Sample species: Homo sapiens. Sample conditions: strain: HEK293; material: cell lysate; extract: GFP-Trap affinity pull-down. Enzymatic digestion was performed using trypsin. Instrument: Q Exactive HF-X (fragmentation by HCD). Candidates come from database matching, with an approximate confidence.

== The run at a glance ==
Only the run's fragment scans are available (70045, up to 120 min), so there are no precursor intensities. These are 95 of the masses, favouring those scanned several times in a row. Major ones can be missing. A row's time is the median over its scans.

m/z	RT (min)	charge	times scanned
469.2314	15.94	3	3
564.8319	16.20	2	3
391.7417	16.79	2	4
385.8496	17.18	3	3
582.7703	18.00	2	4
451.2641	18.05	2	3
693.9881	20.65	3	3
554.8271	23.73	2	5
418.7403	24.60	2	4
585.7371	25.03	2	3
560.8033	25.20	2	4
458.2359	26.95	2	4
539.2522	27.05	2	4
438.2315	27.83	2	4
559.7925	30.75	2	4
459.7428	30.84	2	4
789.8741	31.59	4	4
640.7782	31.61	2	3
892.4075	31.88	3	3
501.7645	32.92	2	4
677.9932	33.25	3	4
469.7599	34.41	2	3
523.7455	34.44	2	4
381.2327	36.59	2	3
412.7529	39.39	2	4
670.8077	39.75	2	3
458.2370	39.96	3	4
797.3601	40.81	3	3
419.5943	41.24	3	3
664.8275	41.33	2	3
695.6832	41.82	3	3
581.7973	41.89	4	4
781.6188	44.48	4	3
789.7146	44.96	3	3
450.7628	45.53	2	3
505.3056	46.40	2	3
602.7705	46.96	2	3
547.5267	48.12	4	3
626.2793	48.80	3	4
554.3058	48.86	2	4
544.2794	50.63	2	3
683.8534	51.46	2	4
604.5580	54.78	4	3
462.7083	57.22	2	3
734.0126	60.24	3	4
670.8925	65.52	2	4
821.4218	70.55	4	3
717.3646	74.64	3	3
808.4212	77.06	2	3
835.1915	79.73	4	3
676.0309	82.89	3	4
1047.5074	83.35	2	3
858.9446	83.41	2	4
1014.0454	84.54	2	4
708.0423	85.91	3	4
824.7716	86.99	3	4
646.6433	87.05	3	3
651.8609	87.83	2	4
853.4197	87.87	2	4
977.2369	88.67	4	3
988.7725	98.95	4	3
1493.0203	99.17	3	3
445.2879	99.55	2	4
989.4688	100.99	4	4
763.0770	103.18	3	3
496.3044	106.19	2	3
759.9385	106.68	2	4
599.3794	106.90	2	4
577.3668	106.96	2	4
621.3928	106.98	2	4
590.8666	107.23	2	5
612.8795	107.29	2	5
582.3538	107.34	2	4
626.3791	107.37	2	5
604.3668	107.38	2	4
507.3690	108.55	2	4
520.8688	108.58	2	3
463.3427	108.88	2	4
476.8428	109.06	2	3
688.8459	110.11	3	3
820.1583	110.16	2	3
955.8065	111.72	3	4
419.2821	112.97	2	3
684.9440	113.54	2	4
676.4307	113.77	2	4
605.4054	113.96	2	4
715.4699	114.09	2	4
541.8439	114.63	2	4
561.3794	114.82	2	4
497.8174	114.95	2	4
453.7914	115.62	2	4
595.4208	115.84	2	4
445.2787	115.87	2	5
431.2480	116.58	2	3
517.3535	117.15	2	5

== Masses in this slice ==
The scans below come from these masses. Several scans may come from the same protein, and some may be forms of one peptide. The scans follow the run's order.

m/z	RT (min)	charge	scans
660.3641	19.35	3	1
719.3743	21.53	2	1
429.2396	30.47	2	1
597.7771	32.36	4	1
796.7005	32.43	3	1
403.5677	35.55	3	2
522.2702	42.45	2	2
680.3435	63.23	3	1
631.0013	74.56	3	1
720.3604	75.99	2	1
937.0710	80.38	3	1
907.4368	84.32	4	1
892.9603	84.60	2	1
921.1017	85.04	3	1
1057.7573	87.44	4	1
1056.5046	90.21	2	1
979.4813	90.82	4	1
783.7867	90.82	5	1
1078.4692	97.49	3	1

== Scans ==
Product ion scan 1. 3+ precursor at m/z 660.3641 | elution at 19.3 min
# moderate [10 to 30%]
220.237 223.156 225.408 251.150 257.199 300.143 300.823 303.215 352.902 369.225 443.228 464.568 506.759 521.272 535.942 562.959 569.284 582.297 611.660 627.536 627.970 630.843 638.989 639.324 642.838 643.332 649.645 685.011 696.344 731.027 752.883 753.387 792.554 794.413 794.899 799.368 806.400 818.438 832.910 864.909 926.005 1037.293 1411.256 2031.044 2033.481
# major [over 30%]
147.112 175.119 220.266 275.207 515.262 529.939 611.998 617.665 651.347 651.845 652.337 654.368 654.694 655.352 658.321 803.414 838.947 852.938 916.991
Proposed peptide: AVSREDSQRPGAHLTVKK
Match confidence: 0.85
Alternative assignments: something else (0.15)
Source protein: Heterogeneous nuclear ribonucleoprotein A1 (HNRNPA1, P09651) (or a close relative)
Fragment matches:
852.94  b(16)^2+
916.99  b(17)^2+
654.69  precursor-NH3^3+
803.41  b(15)^2+
654.37  precursor-H2O^3+
147.11  y(1)
275.21  y(2)
658.32  b(6)
515.26  b(9)^2+
696.34  b(13)^2+
794.41  b(15)-H2O^2+
753.39  b(14)^2+ M+1
752.88  b(14)^2+
794.90  b(15)-NH3^2+
257.20  y(2)-H2O

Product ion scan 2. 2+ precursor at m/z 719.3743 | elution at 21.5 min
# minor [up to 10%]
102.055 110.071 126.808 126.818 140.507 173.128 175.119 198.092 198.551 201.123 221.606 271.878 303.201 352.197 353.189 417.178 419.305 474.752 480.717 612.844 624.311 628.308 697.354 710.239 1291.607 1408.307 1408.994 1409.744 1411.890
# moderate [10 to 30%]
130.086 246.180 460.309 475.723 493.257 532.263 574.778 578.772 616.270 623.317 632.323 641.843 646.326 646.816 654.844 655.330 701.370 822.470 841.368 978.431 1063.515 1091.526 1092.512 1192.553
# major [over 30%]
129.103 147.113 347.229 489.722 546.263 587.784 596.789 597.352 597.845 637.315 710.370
Proposed peptide: EDSQRPGAHLTVK
Match confidence: 0.99
Alternative assignments: none in contention
Source protein: Heterogeneous nuclear ribonucleoprotein A1 (HNRNPA1, P09651) (or a close relative)
Fragment matches:
710.37  precursor-H2O^2+
587.78  b(11)-H2O^2+
596.79  b(11)^2+
597.35  y(11)^2+
637.32  b(12)-H2O^2+
489.72  b(9)^2+
347.23  y(3)
147.11  y(1)
546.26  b(10)^2+
129.10  y(1)-H2O
646.33  b(12)^2+
246.18  y(2)
1091.53  b(10)
616.27  b(5)
822.47  y(8)
841.37  b(8)
978.43  b(9)
460.31  y(4)
654.84  y(12)^2+
130.09  y(1)-NH3
1192.55  b(11)
110.07  imm. H
480.72  b(9)-H2O^2+
173.13  internal-TV-CO
102.06  a(1)
201.12  internal-TV
352.20  internal-HLT

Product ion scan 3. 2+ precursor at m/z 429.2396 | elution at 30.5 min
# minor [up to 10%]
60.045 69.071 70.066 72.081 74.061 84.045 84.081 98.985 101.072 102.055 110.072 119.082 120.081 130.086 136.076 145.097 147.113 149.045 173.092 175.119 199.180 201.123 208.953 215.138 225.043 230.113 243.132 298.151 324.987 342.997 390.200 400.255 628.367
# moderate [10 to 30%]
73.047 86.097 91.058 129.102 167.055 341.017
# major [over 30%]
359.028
Proposed peptide: TQDLPGVK
Match confidence: 0.90
Alternative assignments: none in contention
Source protein: Small ribosomal subunit protein uS12m (MRPS12, O15235)
Fragment matches:
86.10  imm. L/I
129.10  y(1)-H2O
84.08  imm. K-NH3
70.07  imm. P
72.08  imm. V
74.06  a(1)
147.11  y(1)
400.26  y(4)
628.37  y(6)
130.09  y(1)-NH3
84.05  imm. Q-NH3
230.11  b(2)
101.07  imm. Q

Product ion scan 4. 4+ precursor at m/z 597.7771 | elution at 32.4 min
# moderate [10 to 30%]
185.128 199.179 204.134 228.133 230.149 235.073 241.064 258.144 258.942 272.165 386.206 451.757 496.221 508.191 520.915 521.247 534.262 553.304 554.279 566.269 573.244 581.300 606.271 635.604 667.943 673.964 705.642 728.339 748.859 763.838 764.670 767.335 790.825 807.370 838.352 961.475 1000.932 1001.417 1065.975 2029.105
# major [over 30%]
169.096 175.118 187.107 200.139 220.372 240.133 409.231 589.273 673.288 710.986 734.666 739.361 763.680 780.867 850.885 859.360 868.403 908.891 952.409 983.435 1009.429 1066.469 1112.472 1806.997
Proposed peptide: VSALNSVHCEHVEDEGESRYK
Match confidence: 0.99
Alternative assignments: none in contention
Source protein: Acetyl-CoA carboxylase 1 (ACACA, Q13085)
Fragment matches:
859.36  y(14)^2+
763.68  y(20)^3+
734.67  y(19)^3+
187.11  b(2)
1009.43  y(17)^2+
710.99  y(18)^3+
240.13  b(3)-H2O
1112.47  y(9)
952.41  y(16)^2+
673.29  y(17)^3+
983.44  y(8)
1066.47  y(18)^2+ M+1
169.10  b(2)-H2O
200.14  internal-LN-CO
739.36  y(6)
589.27  b(11)^2+
868.40  y(7)
908.89  y(15)^2+
185.13  internal-AL
228.13  internal-LN
573.24  y(14)^3+
258.14  b(3)
606.27  y(10)^2+
554.28  b(6)-H2O
230.15  a(3)
553.30  y(4)
1000.93  y(17)-NH3^2+
790.83  y(13)^2+
1065.98  y(18)^2+

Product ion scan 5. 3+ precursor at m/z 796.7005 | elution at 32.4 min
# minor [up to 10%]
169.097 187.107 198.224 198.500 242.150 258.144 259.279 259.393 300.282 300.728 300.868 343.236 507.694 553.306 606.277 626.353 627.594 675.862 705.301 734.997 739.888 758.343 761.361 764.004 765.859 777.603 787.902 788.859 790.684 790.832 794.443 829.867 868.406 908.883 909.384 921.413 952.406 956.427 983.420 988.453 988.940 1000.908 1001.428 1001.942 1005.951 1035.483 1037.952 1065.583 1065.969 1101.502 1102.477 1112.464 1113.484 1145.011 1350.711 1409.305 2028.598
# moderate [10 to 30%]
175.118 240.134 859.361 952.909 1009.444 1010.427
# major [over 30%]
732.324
The same neutral mass as scan 4, at another charge and at about the same time. Shared peaks include scan 4's y(9), y(10)^2+, y(13)^2+, y(14)^2+, y(15)^2+, y(16)^2+, y(17)^2+ and y(18)^2+.
Proposed peptide: VSALNSVHCEHVEDEGESRYK
Match confidence: 0.99
Alternative assignments: none in contention
Source protein: Acetyl-CoA carboxylase 1 (ACACA, Q13085)
Fragment matches:
1009.44  y(17)^2+
859.36  y(14)^2+
240.13  b(3)-H2O
952.91  b(18)-H2O^2+
952.41  y(16)^2+
258.14  b(3)
1112.46  y(9)
1101.50  y(19)^2+
1145.01  y(20)^2+
169.10  b(2)-H2O
1000.91  y(17)-NH3^2+
868.41  y(7)
790.68  precursor-H2O^3+
187.11  b(2)
1065.97  y(18)^2+
909.38  b(17)-H2O^2+
606.28  y(10)^2+
983.42  y(8)
790.83  y(13)^2+
553.31  y(4)
908.88  y(15)^2+

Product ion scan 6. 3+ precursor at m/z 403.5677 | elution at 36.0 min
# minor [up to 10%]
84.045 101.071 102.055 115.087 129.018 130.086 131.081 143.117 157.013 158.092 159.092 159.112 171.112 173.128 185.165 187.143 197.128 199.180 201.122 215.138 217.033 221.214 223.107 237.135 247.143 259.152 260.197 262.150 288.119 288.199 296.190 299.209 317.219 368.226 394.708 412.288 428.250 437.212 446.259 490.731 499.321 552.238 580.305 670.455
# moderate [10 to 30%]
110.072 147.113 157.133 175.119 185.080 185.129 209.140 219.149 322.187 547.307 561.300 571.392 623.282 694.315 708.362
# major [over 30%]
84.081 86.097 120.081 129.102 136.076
Proposed peptide: KAVISYTEGLK
Match confidence: 0.99
Alternative assignments: none in contention
Source protein: Tetratricopeptide repeat protein 4 (TTC4, O95801)
Fragment matches:
86.10  imm. L/I
136.08  imm. Y
129.10  y(1)-H2O
84.08  imm. K-NH3
147.11  y(1)
547.31  y(5)
317.22  y(3)
130.09  y(1)-NH3
84.05  imm. E-H2O
446.26  y(4)
159.11  y(3)^2+
299.21  b(3)
102.06  imm. E
412.29  b(4)
499.32  b(5)
288.12  internal-TEG
260.20  y(2)
428.25  y(4)-H2O

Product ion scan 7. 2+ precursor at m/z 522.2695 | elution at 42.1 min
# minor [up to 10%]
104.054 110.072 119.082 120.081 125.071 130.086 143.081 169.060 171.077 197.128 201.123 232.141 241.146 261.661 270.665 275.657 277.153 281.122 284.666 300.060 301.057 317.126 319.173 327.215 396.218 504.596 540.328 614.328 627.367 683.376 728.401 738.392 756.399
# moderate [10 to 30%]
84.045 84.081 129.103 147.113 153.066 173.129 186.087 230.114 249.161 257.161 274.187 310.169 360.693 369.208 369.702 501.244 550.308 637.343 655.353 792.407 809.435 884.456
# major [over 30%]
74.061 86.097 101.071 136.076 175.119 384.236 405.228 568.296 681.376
Proposed peptide: GQMLIGPDGR
Match confidence: 0.99
Alternative assignments: none in contention
Source protein: Apoptosis regulatory protein Siva (SIVA1, O15304)
Fragment matches:
86.10  imm. L/I
175.12  y(1)
101.07  imm. Q
84.05  imm. Q-NH3
186.09  b(2)
501.24  y(5)
614.33  y(6)
104.05  imm. M
232.14  y(2)
317.13  b(3)
169.06  b(2)-NH3
Probable co-eluting peptide: RAVGPSSTQLYMVR/3 at m/z 522.28, with y(2) 274.19, b(3) 327.22, b(4) 384.24, y(3) 405.23, y(4) 568.30, b(7) 655.35, y(5) 681.38, b(8) 756.40, y(6) 809.44, b(9) 884.46

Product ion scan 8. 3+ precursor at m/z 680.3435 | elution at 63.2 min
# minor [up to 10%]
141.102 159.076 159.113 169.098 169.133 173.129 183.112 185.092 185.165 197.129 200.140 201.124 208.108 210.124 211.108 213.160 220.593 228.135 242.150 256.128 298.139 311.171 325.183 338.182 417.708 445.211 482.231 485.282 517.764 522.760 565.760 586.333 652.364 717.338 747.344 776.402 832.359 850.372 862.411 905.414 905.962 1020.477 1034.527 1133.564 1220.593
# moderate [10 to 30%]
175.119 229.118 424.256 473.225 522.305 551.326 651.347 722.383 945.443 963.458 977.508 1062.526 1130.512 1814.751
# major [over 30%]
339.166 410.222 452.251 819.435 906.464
Proposed peptide: IDSQRDFTVASPAEFVTR
Match confidence: 0.99
Alternative assignments: none in contention
Source protein: Acetyl-CoA carboxylase 1 (ACACA, Q13085)
Fragment matches:
819.44  y(7)
906.46  y(8)
410.22  y(7)^2+
963.46  b(8)
977.51  y(9)
722.38  y(6)
651.35  y(5)
945.44  b(8)-H2O
522.31  y(4)
175.12  y(1)
1062.53  b(9)
229.12  b(2)
473.23  b(8)-H2O^2+
1133.56  b(10)
201.12  a(2)
1220.59  b(11)
169.10  internal-PA
141.10  internal-PA-CO
482.23  b(8)^2+
1034.53  a(9)
159.08  internal-AS
298.14  b(3)-H2O
862.41  b(7)
211.11  b(2)-H2O
256.13  internal-ASP
185.09  internal-SP
522.76  b(9)-H2O^2+
905.96  y(16)^2+
445.21  internal-PAEF

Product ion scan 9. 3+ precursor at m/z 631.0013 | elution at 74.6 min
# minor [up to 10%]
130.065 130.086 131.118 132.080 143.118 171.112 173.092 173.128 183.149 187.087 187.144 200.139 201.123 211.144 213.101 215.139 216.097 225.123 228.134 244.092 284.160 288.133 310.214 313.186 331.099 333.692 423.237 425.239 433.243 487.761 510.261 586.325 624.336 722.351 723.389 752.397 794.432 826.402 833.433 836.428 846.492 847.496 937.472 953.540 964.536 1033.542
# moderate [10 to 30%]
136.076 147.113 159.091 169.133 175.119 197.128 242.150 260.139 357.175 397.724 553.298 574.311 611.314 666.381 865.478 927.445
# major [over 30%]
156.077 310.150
Proposed peptide: IQDPVLQAVTSQTSLPGH
Match confidence: 0.99
Alternative assignments: none in contention
Source protein: tRNA (guanine-N(7)-)-methyltransferase (METTL1, Q9UBP6)
Fragment matches:
310.15  y(3)
156.08  y(1)
553.30  b(5)
242.15  b(2)
357.18  b(3)
865.48  b(8)
927.45  y(9)
666.38  b(6)
611.31  y(6)
197.13  internal-PV
169.13  internal-PV-CO
510.26  y(5)
826.40  y(8)
183.15  internal-LP-CO
794.43  b(7)
173.13  internal-VT-CO
423.24  y(4)
143.12  internal-AV-CO
244.09  internal-QD
211.14  internal-LP
201.12  internal-VT
213.10  y(2)
225.12  b(2)-NH3
425.24  internal-DPVL
722.35  y(7)-NH3
216.10  internal-SQ
310.21  internal-PVL
171.11  internal-AV
964.54  b(9)
313.19  internal-LQA

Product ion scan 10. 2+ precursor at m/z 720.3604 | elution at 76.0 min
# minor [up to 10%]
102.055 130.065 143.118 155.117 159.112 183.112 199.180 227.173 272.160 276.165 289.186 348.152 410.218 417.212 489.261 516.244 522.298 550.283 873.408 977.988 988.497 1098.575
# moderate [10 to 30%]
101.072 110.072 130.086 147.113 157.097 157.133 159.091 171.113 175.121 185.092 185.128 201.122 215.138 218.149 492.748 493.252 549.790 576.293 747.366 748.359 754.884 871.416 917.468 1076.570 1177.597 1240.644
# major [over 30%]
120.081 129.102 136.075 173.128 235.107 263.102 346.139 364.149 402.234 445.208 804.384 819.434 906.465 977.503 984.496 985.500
Against scan 8, this peptide measures about 599.30 Da lighter. Shared peaks include scan 8's y(1), y(4), y(7), y(7)^2+, y(8) and y(9). Moved by the same mass: scan 8's b(7) to 263.10 (b(2) here), b(8) to 364.15 (b(3) here).
Proposed peptide: DFTVASPAEFVTR
Match confidence: 0.99
Alternative assignments: none in contention
Source protein: Acetyl-CoA carboxylase 1 (ACACA, Q13085) (or a close relative)
Fragment matches:
977.50  y(9)
346.14  b(3)-H2O
819.43  y(7)
906.47  y(8)
235.11  a(2)
263.10  b(2)
120.08  imm. F
364.15  b(3)
173.13  internal-TV-CO
445.21  b(4)-H2O
201.12  internal-TV
175.12  y(1)
185.09  internal-SP
1076.57  y(10)
157.10  internal-SP-CO
171.11  internal-VA
102.06  imm. E
143.12  internal-VA-CO
272.16  internal-TVA
489.26  y(9)^2+
276.17  y(2)
348.15  internal-AEF
183.11  internal-TV-H2O
522.30  y(4)
410.22  y(7)^2+
516.24  b(5)-H2O
Probable co-eluting peptide: MRYVASYLLAALGGNSSPSAK/3 at m/z 719.38, with y(1) 147.11, y(2) 218.15, y(4) 402.23, b(4) 550.28, y(6) 576.29, y(8) 747.37, y(9) 804.38, b(7) 871.42, y(10) 917.47, b(8) 984.50, y(11) 988.50

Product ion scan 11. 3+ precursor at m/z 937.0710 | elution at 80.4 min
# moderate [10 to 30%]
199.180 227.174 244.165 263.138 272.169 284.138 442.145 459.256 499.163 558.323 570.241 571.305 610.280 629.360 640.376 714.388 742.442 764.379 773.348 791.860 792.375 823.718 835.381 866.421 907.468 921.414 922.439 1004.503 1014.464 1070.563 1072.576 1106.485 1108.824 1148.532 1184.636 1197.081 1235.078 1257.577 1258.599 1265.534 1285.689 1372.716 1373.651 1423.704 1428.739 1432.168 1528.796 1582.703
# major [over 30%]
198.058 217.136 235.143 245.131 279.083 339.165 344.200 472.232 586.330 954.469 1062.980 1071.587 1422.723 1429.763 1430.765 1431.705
Proposed peptide: MM[Oxidation]YGVSPWGDSPIDFEDSAHVPCPR
Match confidence: 0.60
Alternative assignments: M[Oxidation]MYGVSPWGDSPIDFEDSAHVPCPR (0.40)
Source protein: Acetyl-CoA carboxylase 1 (ACACA, Q13085)
Fragment matches (top candidate):
472.23  y(4)
1062.98  y(19)^2+
279.08  b(2)
1106.49  y(20)^2+
1257.58  y(11)
1582.70  y(14)
866.42  y(8)
921.41  y(17)^2+
1014.46  y(18)^2+
791.86  y(14)^2+
499.16  b(4)
571.31  y(5)
272.17  y(2)
835.38  y(15)^2+
442.15  b(3)

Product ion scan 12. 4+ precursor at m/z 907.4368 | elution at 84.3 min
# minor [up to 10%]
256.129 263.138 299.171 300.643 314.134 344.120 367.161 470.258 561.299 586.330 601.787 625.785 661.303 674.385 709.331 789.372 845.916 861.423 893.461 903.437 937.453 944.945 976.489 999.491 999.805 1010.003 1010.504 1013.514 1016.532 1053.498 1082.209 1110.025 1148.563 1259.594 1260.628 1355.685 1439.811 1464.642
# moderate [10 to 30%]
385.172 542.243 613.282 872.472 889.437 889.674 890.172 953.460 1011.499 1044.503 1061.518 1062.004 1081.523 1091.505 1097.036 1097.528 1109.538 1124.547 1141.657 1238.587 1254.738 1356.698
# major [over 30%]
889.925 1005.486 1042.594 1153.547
Proposed peptide: APSEIDPRENPDLACLQSIIFDEERSPEEQAK
Match confidence: 0.90
Alternative assignments: none in contention
Source protein: Tetratricopeptide repeat protein 4 (TTC4, O95801)
Fragment matches:
1005.49  y(26)^3+
1153.55  y(20)^2+
889.93  y(31)^4+ M+1
613.28  b(6)
889.44  y(15)^2+
1097.53  y(19)^2+ M+1
1061.52  y(18)^2+
890.17  y(31)^4+ M+2
542.24  internal-PSEID
953.46  y(16)^2+
1097.04  y(19)^2+
1109.54  b(10)
1124.55  y(29)^3+
1091.51  b(10)-H2O
385.17  b(4)
1081.52  y(28)^3+
889.67  y(31)^4+
1010.50  y(17)^2+ M+1
661.30  b(12)^2+
845.92  y(14)^2+
861.42  b(16)^2+
944.95  y(16)-NH3^2+
709.33  b(13)-NH3^2+
367.16  b(4)-H2O
789.37  y(13)^2+
1259.59  y(22)^2+
314.13  internal-PSE
256.13  b(3)
601.79  y(10)^2+
1464.64  y(12)
1010.00  y(17)^2+

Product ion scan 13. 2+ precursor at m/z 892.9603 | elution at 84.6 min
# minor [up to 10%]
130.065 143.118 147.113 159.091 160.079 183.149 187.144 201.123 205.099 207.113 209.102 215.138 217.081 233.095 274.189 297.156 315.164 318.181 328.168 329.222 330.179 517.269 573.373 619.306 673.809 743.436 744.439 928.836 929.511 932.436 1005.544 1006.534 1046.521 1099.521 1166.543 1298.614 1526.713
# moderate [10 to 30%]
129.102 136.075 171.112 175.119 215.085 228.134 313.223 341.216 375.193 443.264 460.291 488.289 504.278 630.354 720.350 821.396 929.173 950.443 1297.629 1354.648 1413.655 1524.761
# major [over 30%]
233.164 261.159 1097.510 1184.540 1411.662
Proposed peptide: LFIGGLSFETTDESLR
Match confidence: 0.99
Alternative assignments: none in contention
Source protein: Heterogeneous nuclear ribonucleoprotein A1 (HNRNPA1, P09651) (or a close relative)
Fragment matches:
261.16  b(2)
233.16  a(2)
1184.54  y(10)
1411.66  y(13)
1097.51  y(9)
821.40  y(7)
950.44  y(8)
228.13  internal-IGG
175.12  y(1)
1524.76  y(14)
1354.65  y(12)
504.28  y(4)
460.29  a(5)
720.35  y(6)
1297.63  y(11)
488.29  b(5)
171.11  internal-IG
341.22  internal-IGGL
315.16  internal-GGLS
201.12  internal-LS
619.31  y(5)
1166.54  y(10)-H2O
143.12  internal-IG-CO
217.08  internal-TD
318.18  internal-FIG
932.44  y(8)-H2O

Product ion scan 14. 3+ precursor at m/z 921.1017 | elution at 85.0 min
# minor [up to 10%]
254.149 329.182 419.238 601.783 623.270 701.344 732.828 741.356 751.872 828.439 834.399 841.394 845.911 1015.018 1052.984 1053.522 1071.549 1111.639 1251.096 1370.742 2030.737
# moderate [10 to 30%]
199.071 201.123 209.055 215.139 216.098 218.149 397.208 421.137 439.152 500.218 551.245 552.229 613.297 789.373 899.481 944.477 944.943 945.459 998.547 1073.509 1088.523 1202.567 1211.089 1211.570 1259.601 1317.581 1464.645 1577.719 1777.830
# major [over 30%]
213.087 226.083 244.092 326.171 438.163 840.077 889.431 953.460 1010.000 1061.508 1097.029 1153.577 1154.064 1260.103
Compared with scan 12, the neutral mass is about 865.43 Da lighter. The peaks in common include that scan's y(13)^2+, y(14)^2+, y(15)^2+, y(16)^2+, y(17)^2+, y(18)^2+, y(19)^2+ and y(22)^2+.
Proposed peptide: ENPDLACLQSIIFDEERSPEEQAK
Match confidence: 0.99
Alternative assignments: none in contention
Source protein: Tetratricopeptide repeat protein 4 (TTC4, O95801)
Fragment matches:
1097.03  y(19)^2+
1061.51  y(18)^2+
213.09  internal-PD
1260.10  y(22)^2+ M+1
438.16  b(4)-H2O
326.17  internal-PDL
1010.00  y(17)^2+
953.46  y(16)^2+
840.08  y(22)^3+
889.43  y(15)^2+
1153.58  y(20)^2+
226.08  b(2)-H2O
244.09  b(2)
1259.60  y(22)^2+
1211.09  y(21)^2+
1202.57  y(10)
1464.65  y(12)
216.10  a(2)
1577.72  y(13)
439.15  b(4)-NH3
551.25  b(5)-H2O
201.12  y(2)-NH3
944.94  y(16)-NH3^2+
1088.52  y(19)-NH3^2+
397.21  internal-PDLA
789.37  y(13)^2+
552.23  b(5)-NH3
500.22  internal-PDLAC
218.15  y(2)
1777.83  y(15)
613.30  internal-PDLACL
944.48  y(8)
1317.58  y(11)
1073.51  y(9)
732.83  y(12)^2+
701.34  y(6)
329.18  y(3)-NH3
623.27  b(6)-NH3
1251.10  y(22)-NH3^2+
1052.98  y(18)-NH3^2+
601.78  y(10)^2+
845.91  y(14)^2+

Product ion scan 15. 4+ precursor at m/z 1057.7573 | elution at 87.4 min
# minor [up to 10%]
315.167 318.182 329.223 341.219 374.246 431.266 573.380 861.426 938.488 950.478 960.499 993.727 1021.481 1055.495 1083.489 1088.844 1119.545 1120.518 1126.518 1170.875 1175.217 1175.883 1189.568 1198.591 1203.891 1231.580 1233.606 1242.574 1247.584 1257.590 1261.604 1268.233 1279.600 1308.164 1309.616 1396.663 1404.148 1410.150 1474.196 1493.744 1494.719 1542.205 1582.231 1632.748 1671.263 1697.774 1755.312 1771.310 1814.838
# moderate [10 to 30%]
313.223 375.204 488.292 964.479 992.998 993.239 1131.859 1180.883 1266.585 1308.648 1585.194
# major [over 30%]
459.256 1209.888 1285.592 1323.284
Proposed peptide: no confident match

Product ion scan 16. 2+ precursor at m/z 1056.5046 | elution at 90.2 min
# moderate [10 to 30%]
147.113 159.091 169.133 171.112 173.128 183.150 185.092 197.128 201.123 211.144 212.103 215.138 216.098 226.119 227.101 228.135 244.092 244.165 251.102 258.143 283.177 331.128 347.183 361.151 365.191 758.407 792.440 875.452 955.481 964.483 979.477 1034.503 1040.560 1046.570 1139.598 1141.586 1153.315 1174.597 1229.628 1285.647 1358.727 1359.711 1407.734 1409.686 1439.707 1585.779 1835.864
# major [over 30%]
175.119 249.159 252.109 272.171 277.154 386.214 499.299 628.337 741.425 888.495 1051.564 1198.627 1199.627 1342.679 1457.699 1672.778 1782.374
Proposed peptide: YLYSQDGSFYFLELNPR
Match confidence: 0.99
Alternative assignments: none in contention
Source protein: Acetyl-CoA carboxylase 1 (ACACA, Q13085)
Fragment matches:
277.15  b(2)
249.16  a(2)
1342.68  y(11)
175.12  y(1)
1051.56  y(8)
1457.70  y(12)
888.50  y(7)
272.17  y(2)
1672.78  y(14)
628.34  y(5)
741.43  y(6)
1199.63  y(9) M+1
1198.63  y(9)
386.21  y(3)
499.30  y(4)
1585.78  y(13)
1285.65  y(10)
212.10  internal-NP
216.10  internal-SQ
1835.86  y(15)
228.14  internal-LN
1439.71  y(12)-H2O
244.09  internal-QD
331.13  internal-SQD
251.10  internal-YS

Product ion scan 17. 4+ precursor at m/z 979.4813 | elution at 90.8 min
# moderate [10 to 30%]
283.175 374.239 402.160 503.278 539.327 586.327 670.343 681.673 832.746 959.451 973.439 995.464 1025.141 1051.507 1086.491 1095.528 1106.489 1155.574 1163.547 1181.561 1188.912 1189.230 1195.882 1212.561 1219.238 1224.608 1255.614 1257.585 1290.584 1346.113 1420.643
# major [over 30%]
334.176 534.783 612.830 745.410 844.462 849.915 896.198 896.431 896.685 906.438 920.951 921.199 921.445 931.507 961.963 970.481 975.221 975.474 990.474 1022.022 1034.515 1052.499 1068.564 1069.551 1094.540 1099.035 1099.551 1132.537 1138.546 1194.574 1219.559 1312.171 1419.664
Proposed peptide: AYVWDNNKDLAEWLEKQLTEEDGVHSVIEENIK
Match confidence: 0.99
Alternative assignments: none in contention
Source protein: Acetyl-CoA carboxylase 1 (ACACA, Q13085)
Fragment matches:
931.51  y(8)
975.47  y(25)^3+
534.78  y(9)^2+
612.83  y(11)^2+
921.45  y(31)^4+ M+2
334.18  b(3)
975.22  precursor-NH3^4+
1068.56  y(9)
970.48  y(17)^2+
921.20  y(31)^4+ M+1
1219.56  b(10)
745.41  y(6)
1194.57  y(30)^3+
961.96  y(17)-NH3^2+
1034.52  y(18)^2+
1419.66  b(12)
849.92  y(15)^2+
1132.54  y(29)^3+
906.44  y(16)^2+
920.95  y(31)^4+
1099.04  y(19)^2+
1052.50  b(17)^2+
844.46  y(7)
1346.11  b(22)^2+
995.46  b(25)^3+
973.44  b(8)-H2O
1290.58  b(11)
670.34  y(12)^2+
503.28  y(4)
1155.57  y(20)^2+
374.24  y(3)
832.75  y(21)^3+
1106.49  b(9)
1219.24  b(31)^3+

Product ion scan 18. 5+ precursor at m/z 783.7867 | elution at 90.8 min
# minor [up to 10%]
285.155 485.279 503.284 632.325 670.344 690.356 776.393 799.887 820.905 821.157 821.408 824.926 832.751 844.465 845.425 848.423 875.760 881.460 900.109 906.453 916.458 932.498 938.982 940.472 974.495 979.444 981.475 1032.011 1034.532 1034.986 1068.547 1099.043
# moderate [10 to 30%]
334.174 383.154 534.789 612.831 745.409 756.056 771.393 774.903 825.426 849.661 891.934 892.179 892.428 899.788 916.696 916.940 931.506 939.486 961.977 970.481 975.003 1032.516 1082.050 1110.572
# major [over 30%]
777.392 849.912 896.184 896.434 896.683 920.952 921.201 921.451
The same neutral mass as scan 17, at another charge and at about the same time. The peaks in common include that scan's y(11)^2+, y(12)^2+, y(15)^2+, y(16)^2+, y(17)^2+, y(18)^2+, y(19)^2+ and y(21)^3+.
Proposed peptide: AYVWDNNKDLAEWLEKQLTEEDGVHSVIEENIK
Match confidence: 0.99
Alternative assignments: none in contention
Source protein: Acetyl-CoA carboxylase 1 (ACACA, Q13085)
Fragment matches:
849.91  y(15)^2+
931.51  y(8)
534.79  y(9)^2+
612.83  y(11)^2+
970.48  y(17)^2+
961.98  y(17)-NH3^2+
334.17  b(3)
745.41  y(6)
832.75  y(21)^3+
906.45  y(16)^2+
1099.04  y(19)^2+
485.28  y(4)-H2O
875.76  y(22)^3+
844.47  y(7)
1034.53  y(18)^2+
670.34  y(12)^2+
632.33  y(5)
503.28  y(4)

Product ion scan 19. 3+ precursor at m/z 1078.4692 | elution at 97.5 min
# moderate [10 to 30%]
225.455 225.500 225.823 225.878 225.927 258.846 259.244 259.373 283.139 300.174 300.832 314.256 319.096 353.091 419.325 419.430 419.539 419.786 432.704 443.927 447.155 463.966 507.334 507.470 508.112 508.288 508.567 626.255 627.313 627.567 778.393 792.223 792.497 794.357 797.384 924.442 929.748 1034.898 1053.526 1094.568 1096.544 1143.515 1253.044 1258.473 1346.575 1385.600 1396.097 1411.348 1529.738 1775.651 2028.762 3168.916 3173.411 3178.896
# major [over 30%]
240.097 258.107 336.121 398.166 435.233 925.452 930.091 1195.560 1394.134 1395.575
Proposed peptide: [Acetyl]-M[Oxidation]EQPGQDPTSDDVMDSFLEKFQSQPYR
Match confidence: 0.90
Alternative assignments: none in contention
Source protein: Tetratricopeptide repeat protein 4 (TTC4, O95801)
Fragment matches:
1195.56  y(20)^2+
398.17  internal-PGQD
1394.13  y(24)^2+
435.23  y(3)
925.45  y(7)
283.14  internal-QPG
1253.04  y(21)^2+
319.10  b(2)
447.16  b(3)
1385.60  y(24)-NH3^2+
778.39  y(6)

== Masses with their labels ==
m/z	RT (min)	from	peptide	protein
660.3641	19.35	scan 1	AVSREDSQRPGAHLTVKK	HNRNPA1 (or a close relative)
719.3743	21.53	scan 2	EDSQRPGAHLTVK	HNRNPA1 (or a close relative)
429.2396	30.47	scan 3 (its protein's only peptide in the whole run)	TQDLPGVK	MRPS12 (rests on one peptide)
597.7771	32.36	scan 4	VSALNSVHCEHVEDEGESRYK	ACACA
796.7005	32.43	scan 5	VSALNSVHCEHVEDEGESRYK	ACACA
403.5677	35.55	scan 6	KAVISYTEGLK	TTC4
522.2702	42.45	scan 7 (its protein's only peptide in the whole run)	GQMLIGPDGR	SIVA1 (rests on one peptide)
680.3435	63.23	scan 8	IDSQRDFTVASPAEFVTR	ACACA
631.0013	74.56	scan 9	IQDPVLQAVTSQTSLPGH	METTL1
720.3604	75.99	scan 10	DFTVASPAEFVTR	ACACA (or a close relative)
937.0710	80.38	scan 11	MM[Oxidation]YGVSPWGDSPIDFEDSAHVPCPR (site uncertain)	ACACA
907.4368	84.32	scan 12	APSEIDPRENPDLACLQSIIFDEERSPEEQAK	TTC4
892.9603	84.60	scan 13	LFIGGLSFETTDESLR	HNRNPA1 (or a close relative)
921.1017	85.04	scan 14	ENPDLACLQSIIFDEERSPEEQAK	TTC4
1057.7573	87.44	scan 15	not assigned	-
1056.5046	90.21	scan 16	YLYSQDGSFYFLELNPR	ACACA
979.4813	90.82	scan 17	AYVWDNNKDLAEWLEKQLTEEDGVHSVIEENIK	ACACA
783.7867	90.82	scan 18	AYVWDNNKDLAEWLEKQLTEEDGVHSVIEENIK	ACACA
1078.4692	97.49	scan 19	[Acetyl]-M[Oxidation]EQPGQDPTSDDVMDSFLEKFQSQPYR	TTC4

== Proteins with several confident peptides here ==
- Scans 1, 2 and 13: 3 peptides of Heterogeneous nuclear ribonucleoprotein A1 (HNRNPA1, P09651). These scans cover residues 16-31 and 89-106 of its 372 residues. Each could also come from a close relative.
- Scans 4, 5, 8, 10, 11, 16, 17 and 18: 6 peptides of Acetyl-CoA carboxylase 1 (ACACA, Q13085). These scans cover residues 94-111, 425-441, 478-502, 1761-1781 and 2261-2293 of its 2346 residues. 1 of the peptides could also come from a close relative.
- Scans 6, 12, 14 and 19: 4 peptides of Tetratricopeptide repeat protein 4 (TTC4, O95801). These scans cover residues 1-27, 49-80 and 97-107 of its 387 residues.